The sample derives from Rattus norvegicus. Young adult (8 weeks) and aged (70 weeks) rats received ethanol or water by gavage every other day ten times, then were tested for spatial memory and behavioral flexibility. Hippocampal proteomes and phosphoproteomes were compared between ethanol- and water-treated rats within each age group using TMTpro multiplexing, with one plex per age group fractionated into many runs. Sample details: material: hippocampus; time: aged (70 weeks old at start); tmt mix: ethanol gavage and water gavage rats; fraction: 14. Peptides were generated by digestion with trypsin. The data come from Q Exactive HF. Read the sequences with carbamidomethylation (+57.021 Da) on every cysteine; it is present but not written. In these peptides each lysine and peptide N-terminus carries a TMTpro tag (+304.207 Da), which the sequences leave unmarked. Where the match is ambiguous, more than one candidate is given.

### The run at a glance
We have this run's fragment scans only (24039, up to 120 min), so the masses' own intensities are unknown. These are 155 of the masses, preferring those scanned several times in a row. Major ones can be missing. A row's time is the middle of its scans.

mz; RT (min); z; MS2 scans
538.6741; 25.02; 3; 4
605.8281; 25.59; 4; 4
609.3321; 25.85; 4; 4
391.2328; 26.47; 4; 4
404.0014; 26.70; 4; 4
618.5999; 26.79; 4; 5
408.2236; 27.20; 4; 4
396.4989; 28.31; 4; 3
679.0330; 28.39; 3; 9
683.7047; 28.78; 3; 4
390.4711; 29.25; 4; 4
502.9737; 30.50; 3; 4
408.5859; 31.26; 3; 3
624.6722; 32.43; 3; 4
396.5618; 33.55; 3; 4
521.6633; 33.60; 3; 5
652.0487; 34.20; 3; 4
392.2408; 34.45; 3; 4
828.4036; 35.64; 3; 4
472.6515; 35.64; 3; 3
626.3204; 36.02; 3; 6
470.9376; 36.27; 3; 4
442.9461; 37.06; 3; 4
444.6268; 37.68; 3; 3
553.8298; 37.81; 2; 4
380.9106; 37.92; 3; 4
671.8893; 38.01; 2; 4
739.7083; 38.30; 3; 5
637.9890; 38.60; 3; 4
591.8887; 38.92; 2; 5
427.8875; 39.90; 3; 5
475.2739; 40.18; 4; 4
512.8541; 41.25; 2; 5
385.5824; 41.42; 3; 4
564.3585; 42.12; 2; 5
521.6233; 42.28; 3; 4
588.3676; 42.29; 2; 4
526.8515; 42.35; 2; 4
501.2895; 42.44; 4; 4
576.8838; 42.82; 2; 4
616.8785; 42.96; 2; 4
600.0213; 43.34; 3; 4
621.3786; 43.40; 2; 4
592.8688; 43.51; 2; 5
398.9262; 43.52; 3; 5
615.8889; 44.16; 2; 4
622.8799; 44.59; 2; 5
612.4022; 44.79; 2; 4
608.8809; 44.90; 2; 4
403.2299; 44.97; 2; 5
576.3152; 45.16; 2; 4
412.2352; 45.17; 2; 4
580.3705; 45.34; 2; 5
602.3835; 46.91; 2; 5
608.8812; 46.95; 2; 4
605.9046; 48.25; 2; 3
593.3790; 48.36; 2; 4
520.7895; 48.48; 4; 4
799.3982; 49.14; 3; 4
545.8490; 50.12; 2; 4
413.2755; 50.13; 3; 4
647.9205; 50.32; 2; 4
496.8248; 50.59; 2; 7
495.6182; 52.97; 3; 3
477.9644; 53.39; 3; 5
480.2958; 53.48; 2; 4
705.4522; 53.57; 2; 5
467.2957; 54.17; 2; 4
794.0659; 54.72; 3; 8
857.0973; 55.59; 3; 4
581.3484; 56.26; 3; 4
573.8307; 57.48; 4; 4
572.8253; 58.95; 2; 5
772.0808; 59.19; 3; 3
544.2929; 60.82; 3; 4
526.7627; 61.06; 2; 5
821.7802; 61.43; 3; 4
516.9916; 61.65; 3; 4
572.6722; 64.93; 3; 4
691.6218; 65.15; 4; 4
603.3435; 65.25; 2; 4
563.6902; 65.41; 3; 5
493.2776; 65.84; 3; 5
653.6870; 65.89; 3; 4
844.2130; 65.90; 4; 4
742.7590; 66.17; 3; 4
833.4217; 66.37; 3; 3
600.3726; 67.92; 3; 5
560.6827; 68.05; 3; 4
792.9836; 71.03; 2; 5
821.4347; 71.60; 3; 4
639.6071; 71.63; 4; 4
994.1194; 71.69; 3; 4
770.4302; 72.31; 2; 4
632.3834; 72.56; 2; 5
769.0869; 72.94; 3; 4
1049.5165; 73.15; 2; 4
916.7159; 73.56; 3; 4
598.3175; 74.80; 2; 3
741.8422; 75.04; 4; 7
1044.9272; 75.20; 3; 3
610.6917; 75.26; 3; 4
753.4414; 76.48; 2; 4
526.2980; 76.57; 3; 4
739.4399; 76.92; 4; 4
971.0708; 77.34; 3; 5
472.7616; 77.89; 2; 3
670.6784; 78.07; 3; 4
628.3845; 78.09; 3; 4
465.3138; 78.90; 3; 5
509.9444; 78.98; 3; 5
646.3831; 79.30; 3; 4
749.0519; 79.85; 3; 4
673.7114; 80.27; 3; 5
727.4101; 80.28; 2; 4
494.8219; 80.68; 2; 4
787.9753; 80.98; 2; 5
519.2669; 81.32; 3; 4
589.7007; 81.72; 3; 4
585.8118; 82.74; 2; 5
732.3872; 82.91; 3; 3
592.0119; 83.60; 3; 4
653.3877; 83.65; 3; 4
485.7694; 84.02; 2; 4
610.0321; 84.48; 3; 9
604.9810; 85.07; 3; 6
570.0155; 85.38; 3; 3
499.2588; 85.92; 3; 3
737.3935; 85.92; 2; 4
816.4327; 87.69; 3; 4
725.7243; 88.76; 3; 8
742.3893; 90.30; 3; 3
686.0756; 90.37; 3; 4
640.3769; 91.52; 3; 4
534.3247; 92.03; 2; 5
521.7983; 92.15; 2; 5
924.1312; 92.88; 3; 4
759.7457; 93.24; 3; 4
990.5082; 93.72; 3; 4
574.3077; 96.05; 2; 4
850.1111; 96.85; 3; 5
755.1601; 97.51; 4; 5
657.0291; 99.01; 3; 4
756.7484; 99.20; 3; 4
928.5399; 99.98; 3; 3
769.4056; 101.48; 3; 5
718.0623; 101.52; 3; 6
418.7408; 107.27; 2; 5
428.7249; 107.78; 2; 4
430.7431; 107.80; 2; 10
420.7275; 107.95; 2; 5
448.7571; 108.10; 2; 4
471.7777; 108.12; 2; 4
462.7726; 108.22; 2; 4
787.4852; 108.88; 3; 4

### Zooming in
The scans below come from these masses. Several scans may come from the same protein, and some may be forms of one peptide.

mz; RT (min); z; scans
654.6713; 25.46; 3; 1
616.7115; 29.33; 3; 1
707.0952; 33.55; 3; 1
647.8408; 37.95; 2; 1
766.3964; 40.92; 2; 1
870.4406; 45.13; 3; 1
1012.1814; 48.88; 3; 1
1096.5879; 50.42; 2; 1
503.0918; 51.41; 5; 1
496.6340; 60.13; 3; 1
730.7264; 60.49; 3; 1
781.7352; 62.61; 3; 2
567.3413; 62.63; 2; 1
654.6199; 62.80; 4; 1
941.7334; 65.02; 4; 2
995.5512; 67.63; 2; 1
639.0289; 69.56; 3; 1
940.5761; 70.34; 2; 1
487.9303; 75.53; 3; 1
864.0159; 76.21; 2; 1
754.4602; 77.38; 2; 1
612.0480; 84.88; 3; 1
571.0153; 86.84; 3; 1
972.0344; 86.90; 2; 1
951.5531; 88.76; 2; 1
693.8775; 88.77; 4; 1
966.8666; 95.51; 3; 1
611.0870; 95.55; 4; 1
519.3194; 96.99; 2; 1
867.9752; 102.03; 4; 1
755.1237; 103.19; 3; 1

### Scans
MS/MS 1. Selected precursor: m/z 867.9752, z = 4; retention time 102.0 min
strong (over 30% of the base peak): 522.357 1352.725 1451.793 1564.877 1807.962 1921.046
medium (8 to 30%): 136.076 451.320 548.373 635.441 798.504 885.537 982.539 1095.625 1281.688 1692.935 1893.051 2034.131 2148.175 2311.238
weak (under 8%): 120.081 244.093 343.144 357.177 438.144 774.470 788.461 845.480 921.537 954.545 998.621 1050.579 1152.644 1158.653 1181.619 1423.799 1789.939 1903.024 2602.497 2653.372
Assignment: QNIQGHLGEAVIQDLINYCLSYIAK (high)
Marked peaks:
136.076,Y immonium
244.093,internal QD
357.177,internal IQD
438.144,internal NYC
451.320,y1
522.357,y2
635.441,y3
788.461,b4
798.504,y4
845.480,b5
885.537,y5
954.545,a6
982.539,b6
998.621,y6
1050.579,y15-NH3^2
1095.625,b7
1152.644,b8
1158.653,y7
1281.688,b9
1352.725,b10
1423.799,a11
1451.793,b11
1564.877,b12
1692.935,b13
1789.939,b14-H2O
1807.962,b14
1893.051,a15
1903.024,b15-H2O
1921.046,b15
2034.131,b16
2148.175,b17
2311.238,b18
2653.372,b21-H2O

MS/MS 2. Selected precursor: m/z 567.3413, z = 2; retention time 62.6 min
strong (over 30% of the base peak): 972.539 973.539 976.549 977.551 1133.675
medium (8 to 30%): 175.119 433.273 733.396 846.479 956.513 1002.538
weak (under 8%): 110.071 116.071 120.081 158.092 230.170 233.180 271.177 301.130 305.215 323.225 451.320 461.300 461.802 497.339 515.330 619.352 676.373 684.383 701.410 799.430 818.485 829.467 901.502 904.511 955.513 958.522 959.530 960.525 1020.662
Assignment: QWGGLLR (high)
Marked peaks:
158.092,y1-NH3
175.119,y1
271.177,y2-NH3
305.215,intact tag
433.273,b1
515.330,y5
619.352,b2
676.373,b3
684.383,y6-NH3
701.410,y6
733.396,b4
818.485,a5
846.479,b5
1133.675,p

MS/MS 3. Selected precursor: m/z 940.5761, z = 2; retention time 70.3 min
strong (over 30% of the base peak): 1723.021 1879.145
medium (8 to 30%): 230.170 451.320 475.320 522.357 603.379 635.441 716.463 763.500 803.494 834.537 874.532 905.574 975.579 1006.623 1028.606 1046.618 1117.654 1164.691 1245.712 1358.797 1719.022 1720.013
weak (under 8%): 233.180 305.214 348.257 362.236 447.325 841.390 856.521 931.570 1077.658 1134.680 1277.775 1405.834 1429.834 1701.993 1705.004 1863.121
Assignment: GLQLSATAAQIAK (high)
Marked peaks:
305.214,intact tag
362.236,b1
447.325,a2
451.320,y1
475.320,b2
522.357,y2
603.379,b3
635.441,y3
716.463,b4
763.500,y4
803.494,b5
834.537,y5
856.521,b6-H2O
874.532,b6
905.574,y6
931.570,p-H2O^2
975.579,b7
1006.623,y7
1028.606,b8-H2O
1046.618,b8
1077.658,y8
1117.654,b9
1164.691,y9
1245.712,b10
1277.775,y10
1358.797,b11
1405.834,y11
1429.834,b12

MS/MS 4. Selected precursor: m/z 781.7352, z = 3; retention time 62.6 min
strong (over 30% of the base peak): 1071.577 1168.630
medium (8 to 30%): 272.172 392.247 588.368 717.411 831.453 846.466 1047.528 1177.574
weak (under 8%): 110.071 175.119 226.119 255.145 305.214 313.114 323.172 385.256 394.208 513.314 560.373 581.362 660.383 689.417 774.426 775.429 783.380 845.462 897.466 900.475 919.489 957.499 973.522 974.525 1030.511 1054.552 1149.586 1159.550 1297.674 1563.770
Assignment: SPVENSEEPPQANFGAIPR (high)
Marked peaks:
175.119,y1
255.145,y2-NH3
272.172,y2
305.214,intact tag
323.172,internal PPQ
385.256,y3
392.247,b1
394.208,internal PPQA
513.314,y5
560.373,a3
588.368,b3
660.383,y6
689.417,a4
717.411,b4
774.426,y7
831.453,b5
845.462,y8
900.475,b6-H2O
973.522,y9
1030.511,b7-NH3
1047.528,b7
1159.550,b8-NH3

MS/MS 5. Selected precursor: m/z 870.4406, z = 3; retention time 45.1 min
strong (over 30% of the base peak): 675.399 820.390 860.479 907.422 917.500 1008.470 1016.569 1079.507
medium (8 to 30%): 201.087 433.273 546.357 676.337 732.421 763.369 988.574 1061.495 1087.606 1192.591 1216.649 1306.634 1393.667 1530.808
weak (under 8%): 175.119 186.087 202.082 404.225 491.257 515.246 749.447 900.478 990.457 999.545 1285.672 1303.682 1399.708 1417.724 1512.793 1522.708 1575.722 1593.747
Assignment: QLEGQGVAESNLATSGSGQSSAAR (high)
Marked peaks:
175.119,y1
186.087,internal GQ
201.087,internal AE
202.082,internal SN
404.225,y4
433.273,b1
491.257,y5
546.357,b2
675.399,b3
676.337,y7
732.421,b4
763.369,y8
820.390,y9
860.479,b5
900.478,b6-NH3
907.422,y10
917.500,b6
988.574,a7
990.457,y11-H2O
999.545,b7-NH3
1008.470,y11
1016.569,b7
1061.495,y12-H2O
1079.507,y12
1087.606,b8
1192.591,y13
1216.649,b9
1285.672,b10-H2O
1303.682,b10
1306.634,y14
1393.667,y15
1399.708,b11-H2O
1417.724,b11
1512.793,b12-H2O
1522.708,y16
1530.808,b12
1575.722,y17-H2O
1593.747,y17

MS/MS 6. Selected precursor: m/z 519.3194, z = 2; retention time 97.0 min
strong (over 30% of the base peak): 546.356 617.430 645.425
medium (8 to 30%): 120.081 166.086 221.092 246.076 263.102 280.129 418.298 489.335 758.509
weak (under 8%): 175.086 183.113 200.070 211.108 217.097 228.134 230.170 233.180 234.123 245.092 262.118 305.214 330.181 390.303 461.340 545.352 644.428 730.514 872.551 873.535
Assignment: LAGVINF (high)
Marked peaks:
120.081,F immonium
166.086,y1
228.134,internal IN
262.118,y2-H2O
263.102,y2-NH3
280.129,y2
305.214,intact tag
390.303,a1
418.298,b1
461.340,a2
489.335,b2
546.356,b3
617.430,a4
645.425,b4
730.514,a5
758.509,b5
872.551,b6

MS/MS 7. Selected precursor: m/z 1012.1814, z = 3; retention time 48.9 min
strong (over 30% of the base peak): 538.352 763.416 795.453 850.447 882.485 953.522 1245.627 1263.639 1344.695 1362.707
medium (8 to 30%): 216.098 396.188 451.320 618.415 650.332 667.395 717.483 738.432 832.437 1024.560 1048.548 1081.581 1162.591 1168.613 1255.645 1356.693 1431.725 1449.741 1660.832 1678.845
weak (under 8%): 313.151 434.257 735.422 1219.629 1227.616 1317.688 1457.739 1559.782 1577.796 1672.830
Assignment: ESEISPTNTVSQTTSSGAASGAESK (high)
Marked peaks:
216.098,internal TN
313.151,internal PTN
434.257,b1
451.320,y1
538.352,y2
650.332,b3
667.395,y3
735.422,a4
738.432,y4
763.416,b4
795.453,y5
832.437,b5-H2O
850.447,b5
882.485,y6
953.522,y7
1024.560,y8
1048.548,b7
1081.581,y9
1162.591,b8
1168.613,y10
1245.627,b9-H2O
1255.645,y11
1263.639,b9
1344.695,b10-H2O
1356.693,y12
1362.707,b10
1431.725,b11-H2O
1449.741,b11
1457.739,y13
1559.782,b12-H2O
1577.796,b12
1660.832,b13-H2O
1672.830,y15
1678.845,b13

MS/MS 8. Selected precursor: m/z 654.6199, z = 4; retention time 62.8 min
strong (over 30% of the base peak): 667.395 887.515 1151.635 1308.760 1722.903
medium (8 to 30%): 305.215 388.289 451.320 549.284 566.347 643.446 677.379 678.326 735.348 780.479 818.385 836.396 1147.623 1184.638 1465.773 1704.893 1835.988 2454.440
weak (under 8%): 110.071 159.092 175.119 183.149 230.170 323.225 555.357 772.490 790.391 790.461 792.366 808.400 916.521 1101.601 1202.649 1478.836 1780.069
Assignment: EDEGTPIKEDIITDK (high)
Marked peaks:
305.215,intact tag
451.320,y1
549.284,b2
566.347,y2
643.446,internal PIK
667.395,y3
677.379,internal KED
678.326,b3
735.348,b4
772.490,internal PIKE
780.479,y4
790.461,internal IKED
808.400,a5
818.385,b5-H2O
836.396,b5
887.515,internal PIKED
1478.836,b8
1704.893,b10-H2O
1722.903,b10
1780.069,y10
1835.988,b11

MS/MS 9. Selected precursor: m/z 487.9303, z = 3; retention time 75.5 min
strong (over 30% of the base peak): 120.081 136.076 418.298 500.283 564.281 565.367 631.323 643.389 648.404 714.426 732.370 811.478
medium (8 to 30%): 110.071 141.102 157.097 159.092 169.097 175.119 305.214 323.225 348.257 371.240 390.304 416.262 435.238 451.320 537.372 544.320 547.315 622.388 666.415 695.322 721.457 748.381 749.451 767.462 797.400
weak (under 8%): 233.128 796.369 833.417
Assignment: LFTTMELM(ox)R (high)
Marked peaks:
120.081,F immonium
175.119,y1
305.214,intact tag
371.240,y3-CH4SO
390.304,a1
418.298,b1
435.238,y3
500.283,y4-CH4SO
537.372,a2
564.281,y4
565.367,b2
631.323,y5-CH4SO
648.404,b3-H2O
666.415,b3
695.322,y5
732.370,y6-CH4SO
749.451,b4-H2O
767.462,b4
796.369,y6
833.417,y7-CH4SO

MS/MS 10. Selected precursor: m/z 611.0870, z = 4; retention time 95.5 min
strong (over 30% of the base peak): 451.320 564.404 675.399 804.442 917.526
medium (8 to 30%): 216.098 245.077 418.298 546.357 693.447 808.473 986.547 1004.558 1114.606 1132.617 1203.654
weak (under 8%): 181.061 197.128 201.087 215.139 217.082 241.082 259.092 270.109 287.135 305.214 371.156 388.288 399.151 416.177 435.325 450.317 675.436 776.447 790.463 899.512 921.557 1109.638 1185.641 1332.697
Assignment: LQEELSQAESTIDELK (high)
Marked peaks:
197.128,internal TI-H2O
201.087,internal AE
215.139,internal TI
216.098,internal SQ
217.082,internal ES
241.082,internal EE-H2O
245.077,internal DE
259.092,internal EE
287.135,internal SQA
305.214,intact tag
416.177,internal SQAE
418.298,b1
451.320,y1
546.357,b2
564.404,y2
675.399,b3
675.436,y3-H2O
693.447,y3
776.447,a4
790.463,y4-H2O
804.442,b4
808.473,y4
899.512,b5-H2O
917.526,b5
921.557,y5
986.547,b6-H2O
1004.558,b6
1109.638,y7
1114.606,b7-H2O
1132.617,b7
1185.641,b8-H2O
1203.654,b8
1332.697,b9

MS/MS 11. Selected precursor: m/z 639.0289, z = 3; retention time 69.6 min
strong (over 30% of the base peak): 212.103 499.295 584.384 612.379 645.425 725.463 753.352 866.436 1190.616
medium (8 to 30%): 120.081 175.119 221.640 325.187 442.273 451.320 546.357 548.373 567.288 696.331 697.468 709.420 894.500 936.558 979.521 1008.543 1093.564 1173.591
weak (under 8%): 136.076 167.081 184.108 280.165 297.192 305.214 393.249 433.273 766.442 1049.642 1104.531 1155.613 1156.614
Assignment: HGLIPNLLGEGTYAR (high)
Marked peaks:
136.076,Y immonium
175.119,y1
184.108,internal PN-CO
212.103,internal PN
221.640,b1^2
305.214,intact tag
325.187,internal IPN
442.273,b1
499.295,b2
567.288,y5
584.384,a3
612.379,b3
696.331,y6
697.468,a4
725.463,b4
753.352,y7
866.436,y8
936.558,b6
979.521,y9
1049.642,b7
1093.564,y10
1173.591,y11-NH3
1190.616,y11
Further peaks fit a co-eluting peptide: QIYGQNFIPPK (3+, m/z 638.38): y1 451.320, b2 546.357, y2 548.373, y3 645.425, b3 709.420, b4 766.442, b5 894.500, b6 1008.543, b7 1155.613

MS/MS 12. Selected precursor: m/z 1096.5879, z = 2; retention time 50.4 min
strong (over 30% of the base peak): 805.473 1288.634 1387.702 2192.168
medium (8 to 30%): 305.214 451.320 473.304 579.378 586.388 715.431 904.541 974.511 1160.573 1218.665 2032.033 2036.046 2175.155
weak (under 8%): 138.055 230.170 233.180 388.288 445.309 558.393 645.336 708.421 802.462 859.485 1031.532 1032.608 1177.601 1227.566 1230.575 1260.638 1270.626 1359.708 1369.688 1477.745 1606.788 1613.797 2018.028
Assignment: PALESGDGEQVPEQK (high)
Marked peaks:
305.214,intact tag
445.309,a2
451.320,y1
473.304,b2
558.393,a3
579.378,y2
586.388,b3
708.421,y3
715.431,b4
802.462,b5
805.473,y4
859.485,b6
904.541,y5
974.511,b7
1031.532,b8
1032.608,y6
1160.573,b9
1218.665,y8
1260.638,a10
1270.626,b10-H2O
1288.634,b10
1359.708,a11
1369.688,b11-H2O
1387.702,b11
1477.745,y11
1606.788,y12
1613.797,b13
2192.168,p

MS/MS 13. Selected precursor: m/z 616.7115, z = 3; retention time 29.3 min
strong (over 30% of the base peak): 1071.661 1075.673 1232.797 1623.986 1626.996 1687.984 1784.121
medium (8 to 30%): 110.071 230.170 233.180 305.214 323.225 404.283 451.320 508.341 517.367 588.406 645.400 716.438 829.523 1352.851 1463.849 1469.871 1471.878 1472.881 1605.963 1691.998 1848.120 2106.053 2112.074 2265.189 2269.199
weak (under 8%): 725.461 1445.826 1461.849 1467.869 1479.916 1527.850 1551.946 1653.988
Assignment: TM(ox)QAVNKK (low)
Marked peaks:
305.214,intact tag
451.320,y1
1848.120,p

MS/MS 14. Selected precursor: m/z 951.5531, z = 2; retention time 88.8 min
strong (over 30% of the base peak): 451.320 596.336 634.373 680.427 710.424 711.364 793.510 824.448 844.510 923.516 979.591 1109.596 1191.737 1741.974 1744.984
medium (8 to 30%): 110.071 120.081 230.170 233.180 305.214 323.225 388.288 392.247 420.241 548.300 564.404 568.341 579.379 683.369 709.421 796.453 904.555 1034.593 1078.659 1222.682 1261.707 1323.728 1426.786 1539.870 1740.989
Assignment: DQYLVWLTQK (high)
Marked peaks:
305.214,intact tag
392.247,a1
420.241,b1
451.320,y1
548.300,b2
579.379,y2
680.427,y3
683.369,a3
711.364,b3
793.510,y4
796.453,a4
824.448,b4
923.516,b5
979.591,y5
1078.659,y6
1109.596,b6
1191.737,y7
1222.682,b7
1323.728,b8

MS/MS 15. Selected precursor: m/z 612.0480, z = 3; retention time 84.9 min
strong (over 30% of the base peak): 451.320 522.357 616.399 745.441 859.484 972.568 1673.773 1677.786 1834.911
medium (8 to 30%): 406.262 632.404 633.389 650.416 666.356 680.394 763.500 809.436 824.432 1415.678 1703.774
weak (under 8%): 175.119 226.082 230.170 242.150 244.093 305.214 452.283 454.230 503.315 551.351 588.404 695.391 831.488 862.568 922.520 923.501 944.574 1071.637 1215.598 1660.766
Assignment: TPLENLVLQAK (high)
Marked peaks:
226.082,internal EN-H2O
242.150,internal LQ
244.093,internal EN
305.214,intact tag
406.262,b1
451.320,y1
454.230,internal PLEN
503.315,b2
522.357,y2
588.404,a3
616.399,b3
632.404,y3-H2O
633.389,y3-NH3
650.416,y3
745.441,b4
763.500,y4
831.488,a5
859.484,b5
862.568,y5
944.574,a6
972.568,b6
1071.637,b7

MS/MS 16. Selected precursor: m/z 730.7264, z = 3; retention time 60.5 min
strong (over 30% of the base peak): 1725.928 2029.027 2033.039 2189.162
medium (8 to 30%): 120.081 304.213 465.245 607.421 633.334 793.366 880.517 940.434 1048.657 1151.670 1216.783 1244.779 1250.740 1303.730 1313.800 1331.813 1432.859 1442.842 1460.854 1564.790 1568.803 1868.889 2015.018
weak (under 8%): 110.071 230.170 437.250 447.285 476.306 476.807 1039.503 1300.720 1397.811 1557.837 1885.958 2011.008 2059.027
Assignment: CPACFVGTITGDKR (high)
Marked peaks:
120.081,F immonium
304.213,y2^2
437.250,a1
465.245,b1
607.421,y2
633.334,b3
793.366,b4
880.517,y5
940.434,b5
1039.503,b6
1151.670,y8
1250.740,y9
1397.811,y10
1557.837,y11
1725.928,y13

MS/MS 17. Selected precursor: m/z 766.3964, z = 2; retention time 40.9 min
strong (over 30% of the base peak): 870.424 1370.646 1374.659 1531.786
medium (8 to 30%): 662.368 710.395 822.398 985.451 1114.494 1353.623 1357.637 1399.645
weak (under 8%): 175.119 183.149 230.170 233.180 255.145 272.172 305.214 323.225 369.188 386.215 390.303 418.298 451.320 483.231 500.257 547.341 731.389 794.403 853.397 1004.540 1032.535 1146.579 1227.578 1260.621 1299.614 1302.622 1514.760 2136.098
Assignment: IEDCPINNPR (high)
Marked peaks:
175.119,y1
255.145,y2-NH3
272.172,y2
305.214,intact tag
369.188,y3-NH3
386.215,y3
390.303,a1
418.298,b1
483.231,y4-NH3
500.257,y4
547.341,b2
662.368,b3
710.395,y6
794.403,a4
822.398,b4
853.397,y7-NH3
870.424,y7
985.451,y8
1004.540,a6
1032.535,b6
1114.494,y9
1146.579,b7
1260.621,b8
1531.786,p

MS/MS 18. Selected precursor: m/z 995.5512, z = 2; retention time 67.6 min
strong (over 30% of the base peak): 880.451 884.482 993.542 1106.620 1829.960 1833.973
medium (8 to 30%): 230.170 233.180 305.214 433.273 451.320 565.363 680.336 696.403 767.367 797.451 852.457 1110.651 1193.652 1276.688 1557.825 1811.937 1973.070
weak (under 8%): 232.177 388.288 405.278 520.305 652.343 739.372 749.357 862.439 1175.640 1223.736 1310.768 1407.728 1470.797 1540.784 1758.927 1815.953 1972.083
Assignment: QSCSILISTMNK (high)
Marked peaks:
305.214,intact tag
405.278,a1
433.273,b1
451.320,y1
520.305,b2
565.363,y2
652.343,a3
680.336,b3
696.403,y3
739.372,a4
749.357,b4-H2O
767.367,b4
797.451,y4
852.457,a5
862.439,b5-H2O
880.451,b5
884.482,y5
993.542,b6
1106.620,b7
1110.651,y7
1175.640,b8-H2O
1193.652,b8
1223.736,y8
1276.688,b9-H2O
1310.768,y9
1407.728,b10-H2O
1470.797,y10
1557.825,y11

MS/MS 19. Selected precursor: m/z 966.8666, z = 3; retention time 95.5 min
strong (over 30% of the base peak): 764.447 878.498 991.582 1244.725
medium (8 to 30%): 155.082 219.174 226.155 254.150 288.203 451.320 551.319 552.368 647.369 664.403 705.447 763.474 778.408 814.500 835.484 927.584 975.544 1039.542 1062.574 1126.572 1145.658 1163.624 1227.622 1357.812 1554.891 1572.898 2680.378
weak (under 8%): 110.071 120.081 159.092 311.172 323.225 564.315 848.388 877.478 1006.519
Assignment: M(ox)VLVDLPGVINTVTSGM(ox)APDTK (high)
Marked peaks:
155.082,internal PG
254.150,internal PGV
451.320,y1
551.319,b2
552.368,y2
664.403,b3
763.474,b4
764.447,y4
814.500,b5-CH4SO
835.484,y5
877.478,y14^2
878.498,b5
927.584,b6-CH4SO
975.544,y7-CH4SO
991.582,b6
1039.542,y7
1062.574,y8-CH4SO
1126.572,y8
1145.658,b8
1163.624,y9-CH4SO
1227.622,y9
1244.725,b9
1357.812,b10
1554.891,b12-H2O
1572.898,b12

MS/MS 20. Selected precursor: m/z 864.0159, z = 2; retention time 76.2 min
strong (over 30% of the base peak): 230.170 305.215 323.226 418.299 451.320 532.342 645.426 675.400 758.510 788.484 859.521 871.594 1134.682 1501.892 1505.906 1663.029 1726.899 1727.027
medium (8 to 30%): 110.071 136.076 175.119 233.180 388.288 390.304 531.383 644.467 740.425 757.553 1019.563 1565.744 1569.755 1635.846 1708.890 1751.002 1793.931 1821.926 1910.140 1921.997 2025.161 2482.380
Assignment: ILLLNEM(ox)EK (high)
Marked peaks:
305.215,intact tag
390.304,a1
418.299,b1
451.320,y1
531.383,b2
644.467,b3
757.553,b4
871.594,b5
1019.563,y6-CH4SO
1727.027,p

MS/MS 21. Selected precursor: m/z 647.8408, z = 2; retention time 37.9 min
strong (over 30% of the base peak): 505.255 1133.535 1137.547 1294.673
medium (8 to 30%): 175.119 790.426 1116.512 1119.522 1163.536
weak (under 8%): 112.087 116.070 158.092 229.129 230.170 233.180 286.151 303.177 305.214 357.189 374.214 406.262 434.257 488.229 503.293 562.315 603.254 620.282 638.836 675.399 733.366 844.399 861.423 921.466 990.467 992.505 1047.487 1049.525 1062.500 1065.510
Assignment: EQLDMAGAR (high)
Marked peaks:
112.087,R-NH3 immonium
158.092,y1-NH3
175.119,y1
229.129,y2-NH3
286.151,y3-NH3
303.177,y3
305.214,intact tag
357.189,y4-NH3
374.214,y4
406.262,a1
434.257,b1
488.229,y5-NH3
505.255,y5
562.315,b2
603.254,y6-NH3
620.282,y6
638.836,p-H2O^2
675.399,b3
733.366,y7
790.426,b4
844.399,y8-NH3
861.423,y8
921.466,b5
992.505,b6
1049.525,b7
1294.673,p

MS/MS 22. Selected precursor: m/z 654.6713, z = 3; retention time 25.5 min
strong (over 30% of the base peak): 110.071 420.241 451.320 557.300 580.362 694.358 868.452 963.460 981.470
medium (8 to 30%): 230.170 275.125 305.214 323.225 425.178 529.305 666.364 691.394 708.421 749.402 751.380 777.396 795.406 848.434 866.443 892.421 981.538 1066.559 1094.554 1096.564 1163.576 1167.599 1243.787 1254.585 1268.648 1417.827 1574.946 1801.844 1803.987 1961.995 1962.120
Assignment: DHHTADLCQQ(deam)K (high)
Marked peaks:
110.071,H immonium
275.125,internal HH
305.214,intact tag
420.241,b1
425.178,internal HTAD
451.320,y1
529.305,a2
557.300,b2
580.362,y2
666.364,a3
691.394,y3-NH3
694.358,b3
708.421,y3
777.396,b4-H2O
795.406,b4
848.434,b5-H2O
866.443,b5
868.452,y4
963.460,b6-H2O
981.470,b6
981.538,y5
1066.559,a7
1094.554,b7
1096.564,y6
1167.599,y7
1254.585,b8
1268.648,y8
1961.995,p

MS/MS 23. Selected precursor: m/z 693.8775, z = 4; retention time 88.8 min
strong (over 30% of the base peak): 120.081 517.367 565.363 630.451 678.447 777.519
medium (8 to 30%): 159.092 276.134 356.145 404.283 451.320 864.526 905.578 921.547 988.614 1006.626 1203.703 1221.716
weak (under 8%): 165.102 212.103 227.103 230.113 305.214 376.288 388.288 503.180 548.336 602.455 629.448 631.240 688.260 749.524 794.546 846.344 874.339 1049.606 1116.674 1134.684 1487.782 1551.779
Assignment: VLLFQTQSPEEM(ox)QGWINK (high)
Marked peaks:
120.081,F immonium
159.092,W immonium
212.103,internal QT-H2O
227.103,internal PE
230.113,internal QT
276.134,internal FQ
305.214,intact tag
356.145,internal PEE
376.288,a1
404.283,b1
451.320,y1
503.180,internal PEEM(ox)
517.367,b2
548.336,y2-NH3
565.363,y2
602.455,a3
630.451,b3
631.240,internal PEEM(ox)Q
678.447,y3
688.260,internal PEEM(ox)QG
749.524,a4
777.519,b4
864.526,y4
905.578,b5
921.547,y5
988.614,b6-H2O
1006.626,b6
1049.606,y6
1116.674,b7-H2O
1134.684,b7
1203.703,b8-H2O
1221.716,b8
1487.782,y10-CH4SO
1551.779,y10

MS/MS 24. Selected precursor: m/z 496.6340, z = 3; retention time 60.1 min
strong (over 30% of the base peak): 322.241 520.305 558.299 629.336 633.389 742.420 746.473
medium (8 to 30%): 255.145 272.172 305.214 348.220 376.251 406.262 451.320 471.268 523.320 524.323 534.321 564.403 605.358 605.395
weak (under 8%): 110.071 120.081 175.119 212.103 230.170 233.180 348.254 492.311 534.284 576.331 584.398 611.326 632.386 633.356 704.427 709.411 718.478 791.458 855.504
Assignment: TNLLIASAQPR (high)
Marked peaks:
175.119,y1
255.145,y2-NH3
272.172,y2
305.214,intact tag
406.262,b1
471.268,y4
492.311,a2
520.305,b2
558.299,y5
605.395,a3
611.326,y6-H2O
629.336,y6
633.389,b3
718.478,a4
742.420,y7
746.473,b4
855.504,y8

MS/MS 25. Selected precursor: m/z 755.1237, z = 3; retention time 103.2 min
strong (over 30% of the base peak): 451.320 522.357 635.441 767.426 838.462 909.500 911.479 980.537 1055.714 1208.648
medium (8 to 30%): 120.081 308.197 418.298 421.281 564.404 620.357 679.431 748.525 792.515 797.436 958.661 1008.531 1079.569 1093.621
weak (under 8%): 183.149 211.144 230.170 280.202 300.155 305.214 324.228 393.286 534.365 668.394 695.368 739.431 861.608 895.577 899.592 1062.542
Assignment: LSDFAAALDPPLLIAK (high)
Marked peaks:
120.081,F immonium
183.149,internal PL-CO
211.144,internal PL
300.155,internal ALD
305.214,intact tag
308.197,internal PPL
324.228,internal PLL
418.298,b1
421.281,internal PPLL
451.320,y1
522.357,y2
534.365,internal PPLLI
620.357,b3
635.441,y3
739.431,a4
748.525,y4
767.426,b4
838.462,b5
861.608,y5
909.500,b6
958.661,y6
980.537,b7
1055.714,y7
1093.621,b8
1208.648,b9

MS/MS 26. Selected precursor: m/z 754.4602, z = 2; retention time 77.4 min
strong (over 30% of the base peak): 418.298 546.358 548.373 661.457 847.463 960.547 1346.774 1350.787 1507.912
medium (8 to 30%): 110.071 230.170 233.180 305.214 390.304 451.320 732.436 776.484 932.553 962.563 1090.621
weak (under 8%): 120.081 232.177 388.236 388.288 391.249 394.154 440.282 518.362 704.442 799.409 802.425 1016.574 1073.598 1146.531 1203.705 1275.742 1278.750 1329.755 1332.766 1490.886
Assignment: LQWDLPK (high)
Marked peaks:
305.214,intact tag
390.304,a1
418.298,b1
451.320,y1
518.362,a2
546.358,b2
548.373,y2
661.457,y3
704.442,a3
732.436,b3
776.484,y4
847.463,b4
932.553,a5
960.547,b5
962.563,y5
1073.598,y6-NH3
1090.621,y6
1507.912,p

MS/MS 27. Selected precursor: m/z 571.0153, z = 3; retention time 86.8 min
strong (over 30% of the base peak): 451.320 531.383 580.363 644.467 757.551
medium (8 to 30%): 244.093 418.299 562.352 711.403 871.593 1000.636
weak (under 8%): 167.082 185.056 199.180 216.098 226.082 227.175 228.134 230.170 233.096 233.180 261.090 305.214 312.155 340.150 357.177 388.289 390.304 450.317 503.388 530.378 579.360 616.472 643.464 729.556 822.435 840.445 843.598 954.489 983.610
Against scan 20, this peptide measures about 15.99 Da lighter. The peaks in common include scan 20's b1, b2, b3, b4, b5 and y1.
Assignment: ILLLNEMEK (high)
Marked peaks:
199.180,internal LL-CO
216.098,internal NE-CO
226.082,internal NE-H2O
227.175,internal LL
228.134,internal LN
233.096,internal EM-CO
244.093,internal NE
261.090,internal EM
305.214,intact tag
357.177,internal LNE
390.304,a1
418.299,b1
451.320,y1
503.388,a2
531.383,b2
562.352,y2-H2O
580.363,y2
616.472,a3
644.467,b3
711.403,y3
729.556,a4
757.551,b4
822.435,y4-H2O
840.445,y4
843.598,a5
871.593,b5
954.489,y5
983.610,b6-NH3
1000.636,b6

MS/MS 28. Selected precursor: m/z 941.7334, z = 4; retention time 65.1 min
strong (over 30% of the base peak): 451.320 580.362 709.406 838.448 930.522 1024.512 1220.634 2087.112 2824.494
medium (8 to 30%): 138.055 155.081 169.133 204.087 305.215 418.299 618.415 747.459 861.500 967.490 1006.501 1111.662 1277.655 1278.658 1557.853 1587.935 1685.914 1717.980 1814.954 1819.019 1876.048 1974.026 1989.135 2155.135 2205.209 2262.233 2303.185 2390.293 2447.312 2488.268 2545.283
Assignment: LTVENS(ph)PKQETGISEGQGPVGEEEEK (high)
Marked peaks:
155.081,internal GP
305.215,intact tag
418.299,b1
451.320,y1
580.362,y2
618.415,b3
709.406,y3
747.459,b4
838.448,y4
861.500,b5
930.522,b6-H3PO4
967.490,y5
1006.501,y22^3
1024.512,y6
1220.634,y8
1277.655,y9
1278.658,y9+i
1557.853,b8
1587.935,b9-H3PO4
1685.914,b9
1814.954,b10
2155.135,b14-H2O

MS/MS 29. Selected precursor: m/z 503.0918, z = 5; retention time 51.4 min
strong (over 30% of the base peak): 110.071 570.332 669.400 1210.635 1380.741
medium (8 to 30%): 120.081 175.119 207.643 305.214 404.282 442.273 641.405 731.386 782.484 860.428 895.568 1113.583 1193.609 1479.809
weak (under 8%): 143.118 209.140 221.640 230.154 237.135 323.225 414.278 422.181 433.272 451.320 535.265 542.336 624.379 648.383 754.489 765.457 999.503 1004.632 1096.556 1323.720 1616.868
Assignment: HQVLLHVGLPPREPVLSCR (high)
Marked peaks:
110.071,H immonium
175.119,y1
209.140,internal HV-CO
221.640,b1^2
237.135,internal HV
305.214,intact tag
414.278,a1
422.181,y3
442.273,b1
535.265,y4
542.336,a2
570.332,b2
641.405,a3
669.400,b3
731.386,y6
754.489,a4
765.457,b4-NH3
782.484,b4
860.428,y7
895.568,b5
999.503,y8-NH3
1096.556,y9-NH3
1113.583,y9
1193.609,y10-NH3
1210.635,y10
1323.720,y11
1380.741,y12
1479.809,y13
1616.868,y14

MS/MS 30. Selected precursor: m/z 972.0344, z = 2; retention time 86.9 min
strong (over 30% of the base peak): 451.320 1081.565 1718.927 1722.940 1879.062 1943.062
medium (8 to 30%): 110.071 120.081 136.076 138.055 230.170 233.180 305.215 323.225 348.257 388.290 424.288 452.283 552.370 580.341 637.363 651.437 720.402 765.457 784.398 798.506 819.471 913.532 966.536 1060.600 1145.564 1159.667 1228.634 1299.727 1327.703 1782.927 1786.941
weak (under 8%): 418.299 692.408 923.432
Assignment: FQGM(ox)VFDFVTK (high)
Marked peaks:
120.081,F immonium
305.215,intact tag
424.288,a1
451.320,y1
452.283,b1
552.370,y2
580.341,b2
637.363,b3
651.437,y3
720.402,b4-CH4SO
784.398,b4
798.506,y4
819.471,b5-CH4SO
913.532,y5
966.536,b6-CH4SO
1060.600,y6
1081.565,b7-CH4SO
1145.564,b7
1159.667,y7
1228.634,b8-CH4SO
1299.727,y9-CH4SO
1327.703,b9-CH4SO
1943.062,p

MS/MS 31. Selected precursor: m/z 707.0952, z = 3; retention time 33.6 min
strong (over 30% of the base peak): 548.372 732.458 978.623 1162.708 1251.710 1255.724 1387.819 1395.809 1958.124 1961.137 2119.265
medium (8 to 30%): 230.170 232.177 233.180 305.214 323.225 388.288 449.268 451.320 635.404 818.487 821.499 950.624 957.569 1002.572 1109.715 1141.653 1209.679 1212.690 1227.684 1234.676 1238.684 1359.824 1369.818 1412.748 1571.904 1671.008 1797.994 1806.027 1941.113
Assignment: GSPKPSPQPSPK (high)
Marked peaks:
305.214,intact tag
449.268,b2
451.320,y1
548.372,y2
635.404,y3
732.458,y4
950.624,a4
957.569,y6
978.623,b4
1141.653,y8
1162.708,b6
1359.824,a8
1369.818,b8-H2O
1387.819,b8
1571.904,b10
1671.008,y10
2119.265,p

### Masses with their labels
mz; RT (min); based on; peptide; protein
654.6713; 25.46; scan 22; DHHTADLCQQ(deam)K; Tgm2
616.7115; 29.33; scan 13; TM(ox)QAVNKK (uncertain); Chmp2b, if the peptide is right
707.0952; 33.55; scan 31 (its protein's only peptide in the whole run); GSPKPSPQPSPK; Lmod1 (rests on one peptide)
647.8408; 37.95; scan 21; EQLDMAGAR; Dctn1
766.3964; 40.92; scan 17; IEDCPINNPR; Apc
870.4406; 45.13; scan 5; QLEGQGVAESNLATSGSGQSSAAR; Apc
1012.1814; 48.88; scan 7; ESEISPTNTVSQTTSSGAASGAESK; Apc
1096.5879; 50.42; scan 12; PALESGDGEQVPEQK; Usp5
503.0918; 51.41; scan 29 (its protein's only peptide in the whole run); HQVLLHVGLPPREPVLSCR; Cntfr (rests on one peptide)
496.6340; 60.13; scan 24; TNLLIASAQPR; Igdcc4
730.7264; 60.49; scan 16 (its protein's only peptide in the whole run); CPACFVGTITGDKR; Pfas (rests on one peptide)
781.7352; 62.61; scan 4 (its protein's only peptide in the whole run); SPVENSEEPPQANFGAIPR; Mavs (rests on one peptide)
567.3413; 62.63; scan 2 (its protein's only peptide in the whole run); QWGGLLR; Plscr3 (rests on one peptide)
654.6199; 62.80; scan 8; EDEGTPIKEDIITDK; Scn2a
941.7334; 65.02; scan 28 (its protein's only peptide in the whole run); LTVENS(ph)PKQETGISEGQGPVGEEEEK; Denr (rests on one peptide)
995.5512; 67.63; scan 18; QSCSILISTMNK; Dctn1
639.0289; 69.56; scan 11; HGLIPNLLGEGTYAR; Agl
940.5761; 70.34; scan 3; GLQLSATAAQIAK; Apc
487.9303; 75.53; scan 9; LFTTMELM(ox)R; Psmd12
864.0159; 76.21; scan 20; ILLLNEM(ox)EK; Agl
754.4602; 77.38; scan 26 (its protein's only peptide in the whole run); LQWDLPK; Cpt1c (rests on one peptide)
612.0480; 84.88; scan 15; TPLENLVLQAK; Dhx30
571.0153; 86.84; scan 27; ILLLNEMEK; Agl
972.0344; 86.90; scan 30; FQGM(ox)VFDFVTK; Scn2a
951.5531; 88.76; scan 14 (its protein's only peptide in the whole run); DQYLVWLTQK; Pik3r2 (rests on one peptide)
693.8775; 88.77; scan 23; VLLFQTQSPEEM(ox)QGWINK; Psd3
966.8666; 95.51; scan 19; M(ox)VLVDLPGVINTVTSGM(ox)APDTK; Opa1
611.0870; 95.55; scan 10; LQEELSQAESTIDELK; Dctn1
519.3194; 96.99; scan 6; LAGVINF; Psmd12
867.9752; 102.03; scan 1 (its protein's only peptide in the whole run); QNIQGHLGEAVIQDLINYCLSYIAK; Pmm2 (rests on one peptide)
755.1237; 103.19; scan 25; LSDFAAALDPPLLIAK; Scn2a (or a close relative)

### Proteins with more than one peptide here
- Scans 3, 5, 7 and 17: 4 peptides of Adenomatous polyposis coli protein (Apc, P70478). These scans cover residues 258-281, 875-887, 2617-2641 and 2661-2670 of its 2842 residues.
- Scans 6 and 9: 2 peptides of 26S proteasome non-ATPase regulatory subunit 12 (Psmd12, Q5XIC6). These scans cover residues 308-316 and 409-415 of its 456 residues.
- Scans 8, 25 and 30: 3 peptides of Sodium channel protein type 2 subunit alpha (Scn2a, P04775). These scans cover residues 1520-1530, 1818-1833 and 1939-1953 of its 2005 residues. 1 of the peptides could also come from a close relative.
- Scans 10, 18 and 21: 3 peptides of Dynactin subunit 1 (Dctn1, P28023). These scans cover residues 411-426, 486-494 and 890-901 of its 1280 residues.
- Scans 11, 20 and 27: 2 peptides of Glycogen debranching enzyme (Agl, A6HVA9). These scans cover residues 9-17 and 1133-1147 of its 1532 residues.